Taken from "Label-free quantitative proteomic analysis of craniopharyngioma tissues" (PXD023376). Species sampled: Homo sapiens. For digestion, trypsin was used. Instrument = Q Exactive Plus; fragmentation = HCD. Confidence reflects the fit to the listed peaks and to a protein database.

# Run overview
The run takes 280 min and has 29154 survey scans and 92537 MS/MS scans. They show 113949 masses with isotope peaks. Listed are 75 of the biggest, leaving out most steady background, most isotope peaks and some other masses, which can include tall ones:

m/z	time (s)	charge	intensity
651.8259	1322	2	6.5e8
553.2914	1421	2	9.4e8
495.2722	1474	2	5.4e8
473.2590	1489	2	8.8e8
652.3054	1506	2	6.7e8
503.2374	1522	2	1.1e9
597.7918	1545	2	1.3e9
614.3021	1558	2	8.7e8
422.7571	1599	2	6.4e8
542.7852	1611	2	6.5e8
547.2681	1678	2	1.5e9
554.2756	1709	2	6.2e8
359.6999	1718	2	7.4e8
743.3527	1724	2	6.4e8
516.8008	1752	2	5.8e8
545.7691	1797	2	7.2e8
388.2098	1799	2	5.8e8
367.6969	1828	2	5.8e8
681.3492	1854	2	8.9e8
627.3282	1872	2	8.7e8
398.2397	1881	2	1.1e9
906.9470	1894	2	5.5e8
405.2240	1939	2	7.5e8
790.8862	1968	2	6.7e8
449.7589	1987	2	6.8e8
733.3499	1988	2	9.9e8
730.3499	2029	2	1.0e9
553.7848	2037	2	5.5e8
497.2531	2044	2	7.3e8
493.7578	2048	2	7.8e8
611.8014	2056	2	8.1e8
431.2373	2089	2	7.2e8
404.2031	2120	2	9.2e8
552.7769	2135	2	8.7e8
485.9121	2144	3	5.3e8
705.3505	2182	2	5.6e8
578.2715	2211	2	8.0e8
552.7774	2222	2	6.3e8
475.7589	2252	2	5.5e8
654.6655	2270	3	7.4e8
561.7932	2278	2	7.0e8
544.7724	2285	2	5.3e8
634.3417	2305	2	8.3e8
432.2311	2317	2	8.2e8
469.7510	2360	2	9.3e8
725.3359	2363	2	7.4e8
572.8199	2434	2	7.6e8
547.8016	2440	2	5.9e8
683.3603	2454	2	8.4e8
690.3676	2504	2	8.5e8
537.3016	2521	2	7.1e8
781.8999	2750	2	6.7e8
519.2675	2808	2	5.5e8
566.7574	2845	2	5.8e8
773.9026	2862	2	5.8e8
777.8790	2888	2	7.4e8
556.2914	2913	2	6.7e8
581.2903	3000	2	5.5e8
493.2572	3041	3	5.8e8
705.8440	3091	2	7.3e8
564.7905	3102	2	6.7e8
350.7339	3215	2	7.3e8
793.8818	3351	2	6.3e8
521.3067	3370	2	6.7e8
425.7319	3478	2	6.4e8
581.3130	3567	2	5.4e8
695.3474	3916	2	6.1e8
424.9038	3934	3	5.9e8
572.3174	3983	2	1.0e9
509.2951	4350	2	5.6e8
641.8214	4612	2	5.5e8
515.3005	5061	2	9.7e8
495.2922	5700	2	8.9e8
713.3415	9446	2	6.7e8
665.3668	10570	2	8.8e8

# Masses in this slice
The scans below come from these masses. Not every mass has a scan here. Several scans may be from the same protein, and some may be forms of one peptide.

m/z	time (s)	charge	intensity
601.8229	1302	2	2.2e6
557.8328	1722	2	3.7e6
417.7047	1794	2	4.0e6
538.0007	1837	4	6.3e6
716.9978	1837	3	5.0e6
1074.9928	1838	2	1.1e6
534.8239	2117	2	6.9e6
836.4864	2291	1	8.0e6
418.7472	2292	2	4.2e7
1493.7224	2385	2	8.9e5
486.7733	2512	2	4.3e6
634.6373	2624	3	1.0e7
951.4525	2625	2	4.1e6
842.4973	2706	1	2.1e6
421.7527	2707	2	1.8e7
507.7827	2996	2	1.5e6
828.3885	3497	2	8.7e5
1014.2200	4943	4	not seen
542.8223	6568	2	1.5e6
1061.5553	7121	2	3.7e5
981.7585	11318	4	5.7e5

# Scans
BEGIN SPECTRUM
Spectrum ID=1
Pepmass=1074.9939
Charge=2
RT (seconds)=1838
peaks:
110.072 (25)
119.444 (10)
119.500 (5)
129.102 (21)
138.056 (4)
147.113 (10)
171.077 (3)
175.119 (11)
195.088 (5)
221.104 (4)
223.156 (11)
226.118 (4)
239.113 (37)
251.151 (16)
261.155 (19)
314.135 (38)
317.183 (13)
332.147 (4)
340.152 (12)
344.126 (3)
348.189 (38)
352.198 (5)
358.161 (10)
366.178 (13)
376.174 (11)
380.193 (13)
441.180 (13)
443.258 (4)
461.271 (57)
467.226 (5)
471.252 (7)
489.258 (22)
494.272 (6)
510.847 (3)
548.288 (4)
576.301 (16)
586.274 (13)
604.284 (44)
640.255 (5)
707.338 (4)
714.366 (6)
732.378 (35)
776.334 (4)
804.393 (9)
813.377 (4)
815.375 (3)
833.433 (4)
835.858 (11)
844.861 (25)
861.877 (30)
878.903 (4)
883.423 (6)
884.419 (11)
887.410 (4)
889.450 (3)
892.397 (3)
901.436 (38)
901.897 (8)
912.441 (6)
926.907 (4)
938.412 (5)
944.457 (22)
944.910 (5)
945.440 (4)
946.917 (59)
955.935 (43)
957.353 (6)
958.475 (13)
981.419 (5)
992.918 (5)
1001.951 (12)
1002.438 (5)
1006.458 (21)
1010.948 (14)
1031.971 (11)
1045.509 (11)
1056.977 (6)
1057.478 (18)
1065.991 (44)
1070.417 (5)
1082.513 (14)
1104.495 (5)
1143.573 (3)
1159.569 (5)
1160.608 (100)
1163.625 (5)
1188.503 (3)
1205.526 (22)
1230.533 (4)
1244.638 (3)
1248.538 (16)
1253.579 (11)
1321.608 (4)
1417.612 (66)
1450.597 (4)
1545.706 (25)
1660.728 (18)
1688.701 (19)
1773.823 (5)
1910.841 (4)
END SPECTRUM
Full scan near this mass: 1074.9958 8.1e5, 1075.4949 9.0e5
Interpretation: HTHIDKPDC[+57.0215]SGPPMDISNK
Est. probability: 99%
Alternative assignments: none close
Fragment ions:
110.07  imm H
129.10  y1-H2O
147.11  y1
221.10  b2-H2O
223.16  internal HI-CO
239.11  b2
251.15  internal HI
261.16  y2
344.13  internal PMD
348.19  y3
352.20  internal THI
358.16  b3-H2O
366.18  internal HID
376.17  b3
441.18  internal PPMD
443.26  y4-H2O
461.27  y4
467.23  internal THID
471.25  b4-H2O
489.26  b4
494.27  internal HIDK
576.30  y5
586.27  b5-H2O
604.28  b5
707.34  y6
714.37  b6-H2O
732.38  b6
804.39  y7
835.86  b15-H2O²⁺
844.86  b15²⁺
878.90  y16-NH3²⁺
883.42  y8-H2O
884.42  y8-NH3
887.41  y16²⁺
892.40  b16-H2O²⁺
901.44  y8
944.46  b8
944.91  b17²⁺
955.94  y17²⁺
958.48  y9
992.92  b18-H2O²⁺
1001.95  b18²⁺
1006.46  y18²⁺
1045.51  y10
1065.99  precursor-H2O²⁺
1104.50  b9
1188.50  y11-NH3
1205.53  y11
1230.53  b11-H2O
1248.54  b11
1417.61  y13
1545.71  y14
1660.73  y15
1688.70  b15
1773.82  y16
1910.84  y17

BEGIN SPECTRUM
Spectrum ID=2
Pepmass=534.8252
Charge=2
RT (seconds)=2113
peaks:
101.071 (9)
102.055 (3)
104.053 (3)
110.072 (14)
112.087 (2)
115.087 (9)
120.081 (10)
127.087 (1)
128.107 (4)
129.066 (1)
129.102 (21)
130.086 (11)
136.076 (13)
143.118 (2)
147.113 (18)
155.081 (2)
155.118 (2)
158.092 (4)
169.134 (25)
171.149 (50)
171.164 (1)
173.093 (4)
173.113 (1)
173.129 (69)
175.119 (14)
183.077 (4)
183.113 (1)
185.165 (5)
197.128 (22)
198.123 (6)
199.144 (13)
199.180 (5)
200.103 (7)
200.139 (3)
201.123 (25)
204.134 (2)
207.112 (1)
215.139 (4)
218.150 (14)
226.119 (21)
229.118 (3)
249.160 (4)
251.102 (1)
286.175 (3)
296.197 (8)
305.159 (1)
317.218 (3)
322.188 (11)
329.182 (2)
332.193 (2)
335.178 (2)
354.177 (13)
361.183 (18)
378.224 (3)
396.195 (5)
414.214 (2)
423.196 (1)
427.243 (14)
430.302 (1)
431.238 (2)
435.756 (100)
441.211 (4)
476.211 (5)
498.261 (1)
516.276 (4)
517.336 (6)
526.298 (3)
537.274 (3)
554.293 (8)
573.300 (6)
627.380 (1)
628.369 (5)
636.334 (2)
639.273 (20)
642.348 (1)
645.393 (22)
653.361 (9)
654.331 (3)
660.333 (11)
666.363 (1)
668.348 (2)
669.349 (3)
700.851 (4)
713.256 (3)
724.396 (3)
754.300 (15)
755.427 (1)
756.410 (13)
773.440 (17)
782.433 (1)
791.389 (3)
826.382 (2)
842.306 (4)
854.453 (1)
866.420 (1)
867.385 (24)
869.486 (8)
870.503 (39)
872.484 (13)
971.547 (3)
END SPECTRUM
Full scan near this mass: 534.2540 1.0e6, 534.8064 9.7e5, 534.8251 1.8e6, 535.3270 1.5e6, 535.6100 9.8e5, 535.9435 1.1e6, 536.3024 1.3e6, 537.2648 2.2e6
Interpretation: VVPQQSLVAK
Est. probability: 99%
Alternative assignments: none close
Fragment ions:
101.07  imm Q
129.10  y1-H2O
130.09  y1-NH3
147.11  y1
169.13  internal VP-CO
171.15  a2
197.13  internal VP
198.12  internal PQ-CO
199.14  b2
200.14  y2-H2O
201.12  y2-NH3
218.15  y2
226.12  internal PQ
296.20  b3
317.22  y3
329.18  internal QSL
354.18  internal PQQ
378.22  y7-H2O²⁺
427.24  y8-NH3²⁺
430.30  y4
435.76  y8²⁺
441.21  internal PQQS
517.34  y5
554.29  internal PQQSL
627.38  y6-H2O
628.37  y6-NH3
645.39  y6
653.36  internal PQQSLV
870.50  y8

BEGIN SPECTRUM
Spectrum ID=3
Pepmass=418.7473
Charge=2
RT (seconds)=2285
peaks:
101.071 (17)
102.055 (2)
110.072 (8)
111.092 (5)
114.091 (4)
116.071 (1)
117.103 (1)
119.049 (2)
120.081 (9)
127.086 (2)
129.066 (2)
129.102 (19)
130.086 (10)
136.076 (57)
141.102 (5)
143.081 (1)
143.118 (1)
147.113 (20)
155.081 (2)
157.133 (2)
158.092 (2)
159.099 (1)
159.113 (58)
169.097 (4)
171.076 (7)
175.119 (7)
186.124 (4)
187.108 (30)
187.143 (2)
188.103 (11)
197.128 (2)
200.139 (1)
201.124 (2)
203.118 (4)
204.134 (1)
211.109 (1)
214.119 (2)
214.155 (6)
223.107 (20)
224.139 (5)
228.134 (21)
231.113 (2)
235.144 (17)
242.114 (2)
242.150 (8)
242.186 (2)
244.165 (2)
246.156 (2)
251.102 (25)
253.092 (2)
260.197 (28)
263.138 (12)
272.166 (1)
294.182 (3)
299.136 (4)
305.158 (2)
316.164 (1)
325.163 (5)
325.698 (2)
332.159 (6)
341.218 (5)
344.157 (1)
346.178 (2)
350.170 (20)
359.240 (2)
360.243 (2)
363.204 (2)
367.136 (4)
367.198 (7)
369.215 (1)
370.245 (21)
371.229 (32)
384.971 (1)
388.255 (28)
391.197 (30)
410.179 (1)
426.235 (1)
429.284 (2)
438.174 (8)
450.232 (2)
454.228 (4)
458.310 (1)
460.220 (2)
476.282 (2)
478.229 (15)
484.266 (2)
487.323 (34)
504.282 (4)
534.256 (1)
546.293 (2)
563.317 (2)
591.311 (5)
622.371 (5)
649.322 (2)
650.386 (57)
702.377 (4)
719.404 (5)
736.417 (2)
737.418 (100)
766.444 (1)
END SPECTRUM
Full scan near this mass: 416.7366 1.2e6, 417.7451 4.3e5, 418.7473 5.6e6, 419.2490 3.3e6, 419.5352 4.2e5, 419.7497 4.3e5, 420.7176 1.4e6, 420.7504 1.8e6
Interpretation: VSYVQLK
Est. probability: 99%
Alternative assignments: none close
Fragment ions:
101.07  imm Q
129.10  y1-H2O
130.09  y1-NH3
136.08  imm Y
147.11  y1
159.11  a2
169.10  b2-H2O
187.11  b2
200.14  internal VQ-CO
214.16  internal QL-CO
223.11  internal SY-CO
228.13  internal VQ
235.14  internal YV-CO
242.15  internal QL
242.19  y2-H2O
244.17  y4²⁺
251.10  internal SY
260.20  y2
263.14  internal YV
325.70  y5²⁺
332.16  b3-H2O
341.22  internal VQL
350.17  b3
369.22  y6²⁺
370.25  y3-H2O
371.23  y3-NH3
388.26  y3
391.20  internal YVQ
478.23  internal SYVQ
487.32  y4
504.28  internal YVQL
650.39  y5
719.40  y6-H2O
737.42  y6

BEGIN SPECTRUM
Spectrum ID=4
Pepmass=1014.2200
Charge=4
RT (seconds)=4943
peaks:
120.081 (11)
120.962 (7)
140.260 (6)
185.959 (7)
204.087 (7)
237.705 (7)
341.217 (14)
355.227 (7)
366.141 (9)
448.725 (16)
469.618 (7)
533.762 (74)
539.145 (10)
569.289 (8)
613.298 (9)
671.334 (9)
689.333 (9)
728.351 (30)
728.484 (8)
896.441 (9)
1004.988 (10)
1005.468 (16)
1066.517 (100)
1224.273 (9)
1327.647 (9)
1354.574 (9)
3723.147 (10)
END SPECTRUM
Interpretation: GVRYIDGGFTGMQPC[+57.0215]AFWTDAITISTFSGQQDIC[+57.0215]PR selected as M+1
Est. probability: 30%
Alternative assignments: GVRYIDGGFTGMQ[+0.9840]PC[+57.0215]AFWTDAITISTFSGQQDIC[+57.0215]PR (15%); GVRYIDGGFTGMQPC[+57.0215]AFWTDAITISTFSGQ[+0.9840]QDIC[+57.0215]PR (5%); GVRYIDGGFTGMQPC[+57.0215]AFWTDAITISTFSGQQ[+0.9840]DIC[+57.0215]PR (5%)
Fragment ions for the leading candidate:
120.08  imm F
533.76  b10²⁺
1005.47  y18²⁺
1066.52  b10

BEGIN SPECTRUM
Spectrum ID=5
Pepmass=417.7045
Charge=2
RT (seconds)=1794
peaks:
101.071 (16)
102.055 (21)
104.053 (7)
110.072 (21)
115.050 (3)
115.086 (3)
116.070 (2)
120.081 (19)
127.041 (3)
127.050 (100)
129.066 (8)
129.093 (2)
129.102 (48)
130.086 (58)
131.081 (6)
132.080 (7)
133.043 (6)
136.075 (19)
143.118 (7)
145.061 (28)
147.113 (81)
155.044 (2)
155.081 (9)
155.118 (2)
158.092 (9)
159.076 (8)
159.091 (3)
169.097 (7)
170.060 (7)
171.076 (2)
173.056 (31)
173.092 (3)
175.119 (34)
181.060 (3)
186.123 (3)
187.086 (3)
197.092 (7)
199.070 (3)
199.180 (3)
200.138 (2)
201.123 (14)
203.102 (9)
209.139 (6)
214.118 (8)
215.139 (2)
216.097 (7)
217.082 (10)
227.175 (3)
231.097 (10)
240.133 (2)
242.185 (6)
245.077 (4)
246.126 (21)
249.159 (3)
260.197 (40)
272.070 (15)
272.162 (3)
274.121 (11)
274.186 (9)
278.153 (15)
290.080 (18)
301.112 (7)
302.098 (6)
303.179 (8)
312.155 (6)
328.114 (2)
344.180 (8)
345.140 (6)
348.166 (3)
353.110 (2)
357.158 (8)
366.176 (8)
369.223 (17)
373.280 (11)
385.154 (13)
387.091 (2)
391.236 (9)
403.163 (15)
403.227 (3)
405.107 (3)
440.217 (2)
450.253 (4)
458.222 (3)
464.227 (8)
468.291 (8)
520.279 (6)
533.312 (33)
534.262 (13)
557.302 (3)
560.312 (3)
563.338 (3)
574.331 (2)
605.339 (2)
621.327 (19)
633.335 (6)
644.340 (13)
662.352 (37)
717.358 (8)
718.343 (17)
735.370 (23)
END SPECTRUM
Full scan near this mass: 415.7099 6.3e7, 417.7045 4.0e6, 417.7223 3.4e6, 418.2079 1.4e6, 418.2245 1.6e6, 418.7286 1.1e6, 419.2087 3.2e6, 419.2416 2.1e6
Interpretation: GDEC[+57.0215]ILK
Est. probability: 98%
Alternative assignments: none close
Fragment ions:
102.06  imm E
129.10  y1-H2O
130.09  y1-NH3
133.04  imm C(cam)
145.06  a2
147.11  y1
155.04  b2-H2O
173.06  b2
242.19  y2-H2O
260.20  y2
302.10  b3
373.28  y3
385.15  internal EC[+57.0215]I-H2O
403.16  internal EC[+57.0215]I
405.11  internal DEC[+57.0215]
533.31  y4
644.34  y5-H2O
662.35  y5

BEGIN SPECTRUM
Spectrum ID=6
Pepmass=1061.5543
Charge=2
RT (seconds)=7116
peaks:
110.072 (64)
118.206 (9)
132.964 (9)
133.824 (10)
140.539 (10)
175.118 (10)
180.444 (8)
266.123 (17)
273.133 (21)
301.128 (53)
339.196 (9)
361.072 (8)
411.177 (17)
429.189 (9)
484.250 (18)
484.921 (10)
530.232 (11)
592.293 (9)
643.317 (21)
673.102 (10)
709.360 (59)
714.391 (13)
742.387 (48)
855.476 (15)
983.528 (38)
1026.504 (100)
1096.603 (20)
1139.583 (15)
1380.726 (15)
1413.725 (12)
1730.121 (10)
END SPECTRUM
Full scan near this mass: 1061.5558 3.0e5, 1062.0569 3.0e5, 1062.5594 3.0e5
Interpretation: HYQTLVIQLPGYPQHQTV
Est. probability: 99%
Alternative assignments: none close
Fragment ions:
110.07  imm H
266.12  internal QH
273.13  a2
301.13  b2
411.18  b3-H2O
429.19  b3
484.25  y4
530.23  b4
643.32  b5
709.36  y6
714.39  a6
742.39  b6
855.48  b7
983.53  b8
1026.50  y9
1096.60  b9
1139.58  y10
1380.73  y12

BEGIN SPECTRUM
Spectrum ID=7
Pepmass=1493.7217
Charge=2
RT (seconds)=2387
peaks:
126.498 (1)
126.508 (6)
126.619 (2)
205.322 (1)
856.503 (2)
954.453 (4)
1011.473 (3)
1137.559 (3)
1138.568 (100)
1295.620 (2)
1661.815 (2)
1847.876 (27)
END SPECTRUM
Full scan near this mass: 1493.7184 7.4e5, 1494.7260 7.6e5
Interpretation: not identified

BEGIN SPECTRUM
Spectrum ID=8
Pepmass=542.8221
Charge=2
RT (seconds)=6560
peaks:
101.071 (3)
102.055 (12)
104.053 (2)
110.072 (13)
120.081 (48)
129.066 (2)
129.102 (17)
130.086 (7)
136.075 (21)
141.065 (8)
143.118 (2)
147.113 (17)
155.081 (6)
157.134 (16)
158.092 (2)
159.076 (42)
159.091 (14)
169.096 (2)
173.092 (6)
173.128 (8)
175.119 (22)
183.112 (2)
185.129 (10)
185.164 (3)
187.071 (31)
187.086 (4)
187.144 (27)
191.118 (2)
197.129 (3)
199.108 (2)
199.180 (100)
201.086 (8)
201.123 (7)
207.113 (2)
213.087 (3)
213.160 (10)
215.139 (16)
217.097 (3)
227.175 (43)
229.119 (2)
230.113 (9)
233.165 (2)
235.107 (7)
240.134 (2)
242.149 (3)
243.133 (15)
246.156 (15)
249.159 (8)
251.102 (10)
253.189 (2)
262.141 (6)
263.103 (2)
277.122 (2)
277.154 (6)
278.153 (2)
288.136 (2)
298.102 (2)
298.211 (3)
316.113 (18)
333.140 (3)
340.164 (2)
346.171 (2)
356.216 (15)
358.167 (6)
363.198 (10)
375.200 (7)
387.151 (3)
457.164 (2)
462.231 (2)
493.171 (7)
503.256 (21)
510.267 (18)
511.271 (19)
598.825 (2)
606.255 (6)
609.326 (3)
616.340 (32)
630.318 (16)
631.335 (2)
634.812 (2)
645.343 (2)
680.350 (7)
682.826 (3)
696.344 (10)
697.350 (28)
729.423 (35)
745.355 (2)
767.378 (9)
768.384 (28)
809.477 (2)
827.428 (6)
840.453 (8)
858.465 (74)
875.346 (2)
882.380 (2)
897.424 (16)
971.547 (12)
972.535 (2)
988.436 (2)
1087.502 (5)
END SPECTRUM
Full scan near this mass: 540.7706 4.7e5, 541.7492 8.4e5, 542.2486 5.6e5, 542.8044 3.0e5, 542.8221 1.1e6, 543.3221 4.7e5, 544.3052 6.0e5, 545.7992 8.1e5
Interpretation: LLELLQEAR
Est. probability: 99%
Alternative assignments: none close
Fragment ions:
101.07  imm Q
102.06  imm E
158.09  y1-NH3
175.12  y1
199.18  a2
227.18  b2
246.16  y2
356.22  b3
358.17  y3-NH3
375.20  y3
503.26  y4
616.34  y5
729.42  y6
840.45  y7-H2O
858.47  y7
971.55  y8
Likely interfering peptide: DAEAWFTSR, 2+, precursor 541.75. Ions: b2 187.07, b3 316.11, y3 363.20, b4 387.15, y4 510.27, y5 696.34, y6 767.38

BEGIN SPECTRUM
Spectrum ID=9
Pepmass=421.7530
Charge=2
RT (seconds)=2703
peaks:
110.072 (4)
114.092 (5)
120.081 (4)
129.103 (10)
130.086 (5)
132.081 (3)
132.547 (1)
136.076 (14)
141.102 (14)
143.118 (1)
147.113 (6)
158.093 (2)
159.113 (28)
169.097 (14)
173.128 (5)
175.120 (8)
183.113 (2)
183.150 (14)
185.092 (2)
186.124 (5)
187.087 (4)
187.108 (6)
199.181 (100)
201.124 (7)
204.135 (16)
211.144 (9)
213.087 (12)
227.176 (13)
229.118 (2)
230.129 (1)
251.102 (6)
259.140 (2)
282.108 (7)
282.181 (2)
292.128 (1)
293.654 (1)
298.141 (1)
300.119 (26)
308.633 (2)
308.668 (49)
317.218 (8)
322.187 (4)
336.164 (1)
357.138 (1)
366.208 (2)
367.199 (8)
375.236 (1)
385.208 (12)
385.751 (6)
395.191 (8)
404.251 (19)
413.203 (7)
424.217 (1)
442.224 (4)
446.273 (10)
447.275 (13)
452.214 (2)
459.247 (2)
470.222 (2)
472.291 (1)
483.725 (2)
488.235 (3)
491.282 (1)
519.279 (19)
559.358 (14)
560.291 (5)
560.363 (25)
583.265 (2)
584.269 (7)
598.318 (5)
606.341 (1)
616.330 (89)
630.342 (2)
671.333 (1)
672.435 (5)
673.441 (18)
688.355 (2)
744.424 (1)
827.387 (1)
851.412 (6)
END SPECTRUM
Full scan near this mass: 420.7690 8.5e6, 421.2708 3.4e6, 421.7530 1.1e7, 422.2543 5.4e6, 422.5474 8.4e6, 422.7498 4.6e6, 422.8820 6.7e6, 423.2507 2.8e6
Interpretation: LIPDSIGK
Est. probability: 99%
Alternative assignments: none close
Fragment ions:
129.10  y1-H2O
130.09  y1-NH3
147.11  y1
173.13  internal SI-CO
183.11  internal SI-H2O
183.15  internal IP-CO
185.09  internal PD-CO
186.12  y2-H2O
187.11  y2-NH3
199.18  a2
201.12  internal SI
204.14  y2
211.14  internal IP
213.09  internal PD
227.18  b2
282.11  internal PDS-H2O
300.12  internal PDS
308.67  y6²⁺
317.22  y3
404.25  y4
413.20  internal IPDS
470.22  internal PDSIG
519.28  y5
598.32  y6-H2O
616.33  y6
Likely interfering peptide: APIIAVTR, 2+, precursor 420.77. Ions: b2 169.10, y1 175.12, b3 282.18, y3 375.24, y4 446.27, y5 559.36

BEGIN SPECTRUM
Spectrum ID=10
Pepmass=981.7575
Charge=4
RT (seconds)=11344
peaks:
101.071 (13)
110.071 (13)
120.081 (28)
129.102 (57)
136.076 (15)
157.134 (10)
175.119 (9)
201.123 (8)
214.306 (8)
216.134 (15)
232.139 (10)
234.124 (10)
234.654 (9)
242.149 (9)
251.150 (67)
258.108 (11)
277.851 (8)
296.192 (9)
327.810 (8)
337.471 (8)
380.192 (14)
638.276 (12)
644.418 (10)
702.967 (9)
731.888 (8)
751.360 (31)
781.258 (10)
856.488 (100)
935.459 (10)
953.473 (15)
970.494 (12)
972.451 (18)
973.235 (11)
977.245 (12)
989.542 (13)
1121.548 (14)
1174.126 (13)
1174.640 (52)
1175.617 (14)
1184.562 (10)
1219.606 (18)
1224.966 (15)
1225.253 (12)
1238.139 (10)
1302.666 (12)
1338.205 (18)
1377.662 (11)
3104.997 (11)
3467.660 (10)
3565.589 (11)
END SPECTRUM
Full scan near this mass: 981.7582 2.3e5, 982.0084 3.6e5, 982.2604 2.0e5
Interpretation: LHEEEIQELQAQIQEQHVQ[+0.9840]IDVDVSKPDLTAALR
Est. probability: 50%
Alternative assignments: LHEEEIQELQAQ[+0.9840]IQEQHVQIDVDVSKPDLTAALR (10%); LHEEEIQELQAQIQEQ[+0.9840]HVQIDVDVSKPDLTAALR (10%); LHEEEIQELQAQIQ[+0.9840]EQHVQIDVDVSKPDLTAALR (10%)
Fragment ions for the leading candidate:
101.07  imm Q
110.07  imm H
175.12  y1
216.13  internal SK
242.15  internal IQ
251.15  b2
258.11  internal QE
380.19  b3
638.28  b5
751.36  b6
856.49  y8
977.25  precursor-H2O⁴⁺
989.54  y18²⁺
1121.55  b9
1338.21  y24²⁺
1377.66  b23²⁺

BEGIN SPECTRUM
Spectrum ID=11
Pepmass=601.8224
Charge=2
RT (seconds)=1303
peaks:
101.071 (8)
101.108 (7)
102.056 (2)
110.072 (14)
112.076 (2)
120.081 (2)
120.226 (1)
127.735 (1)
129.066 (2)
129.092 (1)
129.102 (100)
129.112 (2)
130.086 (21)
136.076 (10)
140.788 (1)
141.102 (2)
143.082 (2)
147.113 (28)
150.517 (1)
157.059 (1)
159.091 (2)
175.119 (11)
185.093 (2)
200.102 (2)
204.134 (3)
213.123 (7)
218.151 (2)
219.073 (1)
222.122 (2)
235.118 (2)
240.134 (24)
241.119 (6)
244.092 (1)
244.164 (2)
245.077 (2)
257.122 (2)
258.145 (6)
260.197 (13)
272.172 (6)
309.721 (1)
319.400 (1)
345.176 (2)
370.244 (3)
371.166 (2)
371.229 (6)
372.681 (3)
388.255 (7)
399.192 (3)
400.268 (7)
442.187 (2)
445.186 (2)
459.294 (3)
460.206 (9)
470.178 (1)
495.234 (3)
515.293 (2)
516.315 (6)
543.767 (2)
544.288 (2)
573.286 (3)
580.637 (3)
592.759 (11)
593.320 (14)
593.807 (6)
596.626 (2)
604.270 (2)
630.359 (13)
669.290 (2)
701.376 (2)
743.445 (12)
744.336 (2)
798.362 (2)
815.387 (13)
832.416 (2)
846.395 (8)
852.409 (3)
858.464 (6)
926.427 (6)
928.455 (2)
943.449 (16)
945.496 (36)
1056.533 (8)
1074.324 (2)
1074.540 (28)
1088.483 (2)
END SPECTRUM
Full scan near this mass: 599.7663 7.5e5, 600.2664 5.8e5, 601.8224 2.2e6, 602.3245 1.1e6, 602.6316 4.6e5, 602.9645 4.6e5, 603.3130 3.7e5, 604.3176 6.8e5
Interpretation: KESDLNGAQIK
Est. probability: 99%
Alternative assignments: none close
Fragment ions:
101.07  imm Q
101.11  a1
102.06  imm E
129.07  internal GA
129.10  y1-H2O
130.09  y1-NH3
147.11  y1
200.10  internal AQ
240.13  b2-H2O
241.12  b2-NH3
257.12  internal GAQ
258.15  b2
260.20  y2
345.18  b3
370.24  y3-H2O
371.17  internal NGAQ
371.23  y3-NH3
372.68  b7²⁺
388.26  y3
399.19  b8-H2O²⁺
459.29  y4
460.21  b4
516.32  y5
573.29  b5
630.36  y6
743.45  y7
798.36  b8-NH3
815.39  b8
858.46  y8
926.43  b9-NH3
943.45  b9
945.50  y9
1056.53  b10
1074.54  y10

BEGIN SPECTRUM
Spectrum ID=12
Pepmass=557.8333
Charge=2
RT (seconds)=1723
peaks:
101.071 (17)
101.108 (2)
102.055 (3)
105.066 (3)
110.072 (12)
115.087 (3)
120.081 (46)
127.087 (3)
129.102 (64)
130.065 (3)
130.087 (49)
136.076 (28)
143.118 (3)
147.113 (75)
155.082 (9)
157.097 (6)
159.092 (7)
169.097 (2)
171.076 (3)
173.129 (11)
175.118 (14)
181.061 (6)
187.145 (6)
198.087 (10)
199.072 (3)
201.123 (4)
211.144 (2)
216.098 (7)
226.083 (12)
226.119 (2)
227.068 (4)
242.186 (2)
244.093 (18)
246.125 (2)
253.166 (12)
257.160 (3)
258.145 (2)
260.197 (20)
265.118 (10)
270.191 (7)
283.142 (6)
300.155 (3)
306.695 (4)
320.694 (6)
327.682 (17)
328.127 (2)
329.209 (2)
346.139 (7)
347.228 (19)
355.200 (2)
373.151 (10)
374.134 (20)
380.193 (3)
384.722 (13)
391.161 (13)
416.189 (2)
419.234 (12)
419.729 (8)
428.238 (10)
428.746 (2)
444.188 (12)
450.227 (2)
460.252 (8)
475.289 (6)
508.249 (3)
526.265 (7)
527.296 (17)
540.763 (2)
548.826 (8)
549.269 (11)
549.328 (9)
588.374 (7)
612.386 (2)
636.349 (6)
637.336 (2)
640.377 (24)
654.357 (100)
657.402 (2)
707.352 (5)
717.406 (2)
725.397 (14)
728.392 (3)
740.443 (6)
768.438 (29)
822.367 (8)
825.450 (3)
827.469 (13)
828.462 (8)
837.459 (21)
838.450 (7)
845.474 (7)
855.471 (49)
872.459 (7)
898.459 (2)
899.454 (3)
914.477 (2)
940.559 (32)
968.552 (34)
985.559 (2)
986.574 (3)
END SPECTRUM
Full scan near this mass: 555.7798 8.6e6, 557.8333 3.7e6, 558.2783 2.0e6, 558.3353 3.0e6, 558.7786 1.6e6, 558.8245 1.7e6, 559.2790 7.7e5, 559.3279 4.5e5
Interpretation: LRQELQSLK
Est. probability: 99%
Alternative assignments: none close
Fragment ions:
101.07  imm Q
101.11  imm K
102.06  imm E
129.10  y1-H2O
130.09  y1-NH3
147.11  y1
173.13  internal SL-CO
198.09  internal QS-H2O
201.12  internal SL
216.10  internal QS
242.19  y2-H2O
253.17  b2-NH3
260.20  y2
270.19  b2
320.69  b5²⁺
347.23  y3
384.72  b6²⁺
419.23  b7-H2O²⁺
419.73  b7-NH3²⁺
428.24  b7²⁺
475.29  y4
527.30  b4
548.83  precursor-H2O²⁺
549.33  precursor-H2O²⁺ M+1
588.37  y5
612.39  a5
640.38  b5
717.41  y6
740.44  a6
768.44  b6
827.47  y7-H2O
837.46  b7-H2O
838.45  b7-NH3
845.47  y7
855.47  b7
940.56  a8
968.55  b8

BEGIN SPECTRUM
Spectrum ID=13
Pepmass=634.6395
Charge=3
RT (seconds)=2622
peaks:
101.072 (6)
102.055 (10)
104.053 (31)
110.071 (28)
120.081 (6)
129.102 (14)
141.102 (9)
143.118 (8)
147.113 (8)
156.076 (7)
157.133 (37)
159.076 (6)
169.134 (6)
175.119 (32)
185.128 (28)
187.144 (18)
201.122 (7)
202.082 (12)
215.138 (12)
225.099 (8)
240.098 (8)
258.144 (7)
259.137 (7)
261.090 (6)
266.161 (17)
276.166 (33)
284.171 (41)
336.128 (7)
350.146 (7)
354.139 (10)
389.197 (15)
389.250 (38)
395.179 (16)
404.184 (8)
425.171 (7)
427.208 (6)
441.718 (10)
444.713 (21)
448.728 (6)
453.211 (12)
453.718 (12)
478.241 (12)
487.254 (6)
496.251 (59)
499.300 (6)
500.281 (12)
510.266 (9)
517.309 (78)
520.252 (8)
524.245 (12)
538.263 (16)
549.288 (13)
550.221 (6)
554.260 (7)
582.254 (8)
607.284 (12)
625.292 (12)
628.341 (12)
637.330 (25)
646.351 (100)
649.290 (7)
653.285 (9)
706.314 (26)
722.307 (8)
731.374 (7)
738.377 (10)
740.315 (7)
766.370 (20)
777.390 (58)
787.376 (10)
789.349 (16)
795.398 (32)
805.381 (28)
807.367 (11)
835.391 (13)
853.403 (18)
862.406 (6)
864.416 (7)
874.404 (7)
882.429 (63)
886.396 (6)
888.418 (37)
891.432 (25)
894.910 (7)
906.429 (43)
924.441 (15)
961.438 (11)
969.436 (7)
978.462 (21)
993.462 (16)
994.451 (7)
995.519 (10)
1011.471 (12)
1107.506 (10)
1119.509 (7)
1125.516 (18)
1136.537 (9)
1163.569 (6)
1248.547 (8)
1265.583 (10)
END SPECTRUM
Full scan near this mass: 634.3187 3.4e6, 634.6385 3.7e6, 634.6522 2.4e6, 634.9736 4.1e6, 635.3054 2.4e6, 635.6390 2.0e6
Interpretation: LAESHVESASNMEQLTR
Est. probability: 99%
Alternative assignments: none close
Fragment ions:
101.07  imm Q
102.06  imm E
104.05  imm M
110.07  imm H
157.13  a2
159.08  internal SA
175.12  y1
185.13  b2
187.14  internal LT-CO
202.08  internal SN
215.14  internal LT
225.10  internal SH
259.14  y2-NH3
261.09  internal ME
276.17  y2
336.13  internal ESH-H2O
354.14  internal ESH
389.20  y6²⁺
389.25  y3
427.21  b8²⁺
453.21  internal ESHV
453.72  b9-H2O²⁺
499.30  y4-H2O
500.28  y4-NH3
510.27  a5
517.31  y4
520.25  b5-H2O
538.26  b5
554.26  b11-H2O²⁺
628.34  y5-H2O
637.33  b6
646.35  y5
766.37  b7
777.39  y6
835.39  b8-H2O
853.40  b8
874.40  y7-NH3
886.40  y16-NH3²⁺
891.43  y7
894.91  y16²⁺
906.43  b9-H2O
924.44  b9
961.44  y8-NH3
978.46  y8
993.46  b10-H2O
1011.47  b10
1107.51  b11-H2O
1119.51  y10-NH3
1125.52  b11
1136.54  y10
1248.55  y11-NH3
1265.58  y11
Likely interfering peptide: VPGHEEGVTISGLEPDHK, 3+, precursor 634.32. Ions: y1 147.11, y2 284.17, y4 496.25, y5 625.29, b6 649.29, b7 706.31, y6 738.38, y7 795.40, b8 805.38, y8 882.43, y9 995.52, b12 1163.57

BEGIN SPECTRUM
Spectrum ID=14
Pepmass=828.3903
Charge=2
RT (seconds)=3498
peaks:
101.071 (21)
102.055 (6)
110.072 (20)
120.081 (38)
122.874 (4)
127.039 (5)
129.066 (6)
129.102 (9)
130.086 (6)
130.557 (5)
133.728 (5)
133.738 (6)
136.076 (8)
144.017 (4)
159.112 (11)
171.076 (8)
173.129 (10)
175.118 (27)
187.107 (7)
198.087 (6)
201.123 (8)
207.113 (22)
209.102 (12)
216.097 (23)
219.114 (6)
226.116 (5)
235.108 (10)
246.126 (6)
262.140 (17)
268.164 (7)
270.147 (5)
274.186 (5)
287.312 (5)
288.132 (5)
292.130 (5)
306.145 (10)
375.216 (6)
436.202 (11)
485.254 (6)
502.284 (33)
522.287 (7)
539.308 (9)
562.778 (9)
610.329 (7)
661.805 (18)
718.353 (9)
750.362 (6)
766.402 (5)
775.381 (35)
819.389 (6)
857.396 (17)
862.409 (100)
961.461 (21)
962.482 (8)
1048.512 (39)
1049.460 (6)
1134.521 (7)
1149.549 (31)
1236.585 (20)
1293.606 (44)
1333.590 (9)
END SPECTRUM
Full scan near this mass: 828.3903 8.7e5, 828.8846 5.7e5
Interpretation: GASFGSTSVSGSEPVMR
Est. probability: 99%
Alternative assignments: none close
Fragment ions:
101.07  a2
102.06  imm E
120.08  imm F
129.07  b2
159.11  internal SV-CO
175.12  y1
187.11  internal SV
198.09  b3-H2O
207.11  internal SF-CO
216.10  b3
235.11  internal SF
288.13  internal ASF-H2O
292.13  internal SFG
306.15  internal ASF
485.25  y4-NH3
502.28  y4
718.35  y6
775.38  y7
819.39  precursor-H2O²⁺
862.41  y8
961.46  y9
1048.51  y10
1149.55  y11
1236.59  y12
1293.61  y13

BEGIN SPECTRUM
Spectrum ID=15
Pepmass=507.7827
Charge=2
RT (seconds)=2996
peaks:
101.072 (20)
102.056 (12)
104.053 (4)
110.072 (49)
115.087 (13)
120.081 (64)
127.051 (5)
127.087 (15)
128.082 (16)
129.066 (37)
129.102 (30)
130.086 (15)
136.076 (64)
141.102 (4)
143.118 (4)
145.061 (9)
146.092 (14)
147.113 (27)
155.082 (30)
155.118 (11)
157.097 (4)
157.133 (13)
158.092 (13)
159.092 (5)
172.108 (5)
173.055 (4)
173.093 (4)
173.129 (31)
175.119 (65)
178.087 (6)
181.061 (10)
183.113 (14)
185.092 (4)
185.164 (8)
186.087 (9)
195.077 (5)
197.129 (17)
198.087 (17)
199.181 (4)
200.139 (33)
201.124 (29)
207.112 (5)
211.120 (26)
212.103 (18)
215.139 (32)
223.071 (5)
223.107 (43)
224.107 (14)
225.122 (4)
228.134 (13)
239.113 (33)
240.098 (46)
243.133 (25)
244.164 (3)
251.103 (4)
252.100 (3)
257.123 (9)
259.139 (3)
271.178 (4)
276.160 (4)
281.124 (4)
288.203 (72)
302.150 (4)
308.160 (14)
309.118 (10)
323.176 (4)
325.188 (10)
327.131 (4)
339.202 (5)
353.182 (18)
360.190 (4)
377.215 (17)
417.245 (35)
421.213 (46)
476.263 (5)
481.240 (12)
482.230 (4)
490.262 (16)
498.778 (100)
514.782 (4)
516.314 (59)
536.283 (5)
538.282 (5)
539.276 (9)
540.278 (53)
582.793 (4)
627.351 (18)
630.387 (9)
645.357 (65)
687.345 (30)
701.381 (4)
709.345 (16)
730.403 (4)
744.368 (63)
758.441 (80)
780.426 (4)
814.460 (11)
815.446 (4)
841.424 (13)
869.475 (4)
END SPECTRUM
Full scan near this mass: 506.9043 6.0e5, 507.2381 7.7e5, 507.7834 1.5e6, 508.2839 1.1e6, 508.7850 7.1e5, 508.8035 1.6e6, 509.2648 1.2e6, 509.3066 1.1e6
Interpretation: QQLEVELR
Est. probability: 99%
Alternative assignments: none close
Fragment ions:
101.07  a1
102.06  imm E
158.09  y1-NH3
175.12  y1
239.11  b2-H2O
240.10  b2-NH3
257.12  b2
271.18  y2-NH3
288.20  y2
353.18  b3-NH3
417.25  y3
481.24  b4-H2O
498.78  precursor-H2O²⁺
516.31  y4
627.35  y5-H2O
645.36  y5
709.35  b6-H2O
758.44  y6
869.48  y7-NH3

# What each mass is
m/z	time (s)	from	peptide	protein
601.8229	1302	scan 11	KESDLNGAQIK	LMNB1
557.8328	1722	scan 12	LRQELQSLK	PROM2
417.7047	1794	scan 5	GDEC[+57.0215]ILK	DSP
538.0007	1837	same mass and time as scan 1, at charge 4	HTHIDKPDC[+57.0215]SGPPMDISNK	TM9SF2
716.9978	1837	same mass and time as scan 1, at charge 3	HTHIDKPDC[+57.0215]SGPPMDISNK	TM9SF2
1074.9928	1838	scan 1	HTHIDKPDC[+57.0215]SGPPMDISNK	TM9SF2
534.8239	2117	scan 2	VVPQQSLVAK	PROM2
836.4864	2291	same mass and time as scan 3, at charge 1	VSYVQLK	DSP
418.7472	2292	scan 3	VSYVQLK	DSP
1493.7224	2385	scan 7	unknown	-
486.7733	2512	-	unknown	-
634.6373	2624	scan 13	LAESHVESASNMEQLTR	LAMC2
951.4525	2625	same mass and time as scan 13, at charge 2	LAESHVESASNMEQLTR	LAMC2
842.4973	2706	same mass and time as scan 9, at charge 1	LIPDSIGK	RPS3A
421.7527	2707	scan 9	LIPDSIGK	RPS3A
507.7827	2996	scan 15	QQLEVELR	DSP
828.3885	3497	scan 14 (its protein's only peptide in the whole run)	GASFGSTSVSGSEPVMR	STON2 (rests on one peptide)
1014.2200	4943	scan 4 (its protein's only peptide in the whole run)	GVRYIDGGFTGMQPC[+57.0215]AFWTDAITISTFSGQQDIC[+57.0215]PR selected as M+1 (only a guess)	PNPLA1, if the peptide is right (rests on one peptide)
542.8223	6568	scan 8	LLELLQEAR	PROM2
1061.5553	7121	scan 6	HYQTLVIQLPGYPQHQTV	DSP
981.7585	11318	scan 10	LHEEEIQELQAQIQEQHVQ[+0.9840]IDVDVSKPDLTAALR (uncertain)	VIM, if the peptide is right

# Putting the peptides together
- Scans 2, 8 and 12: 3 peptides of Prominin-2 (PROM2, Q8N271). These scans cover residues 294-302, 581-589 and 673-682 of its 834 residues.
- Scans 3, 5, 6 and 15: 4 peptides of Desmoplakin (DSP, P15924). These scans cover residues 479-485, 618-635, 1445-1452 and 2181-2187 of its 2871 residues.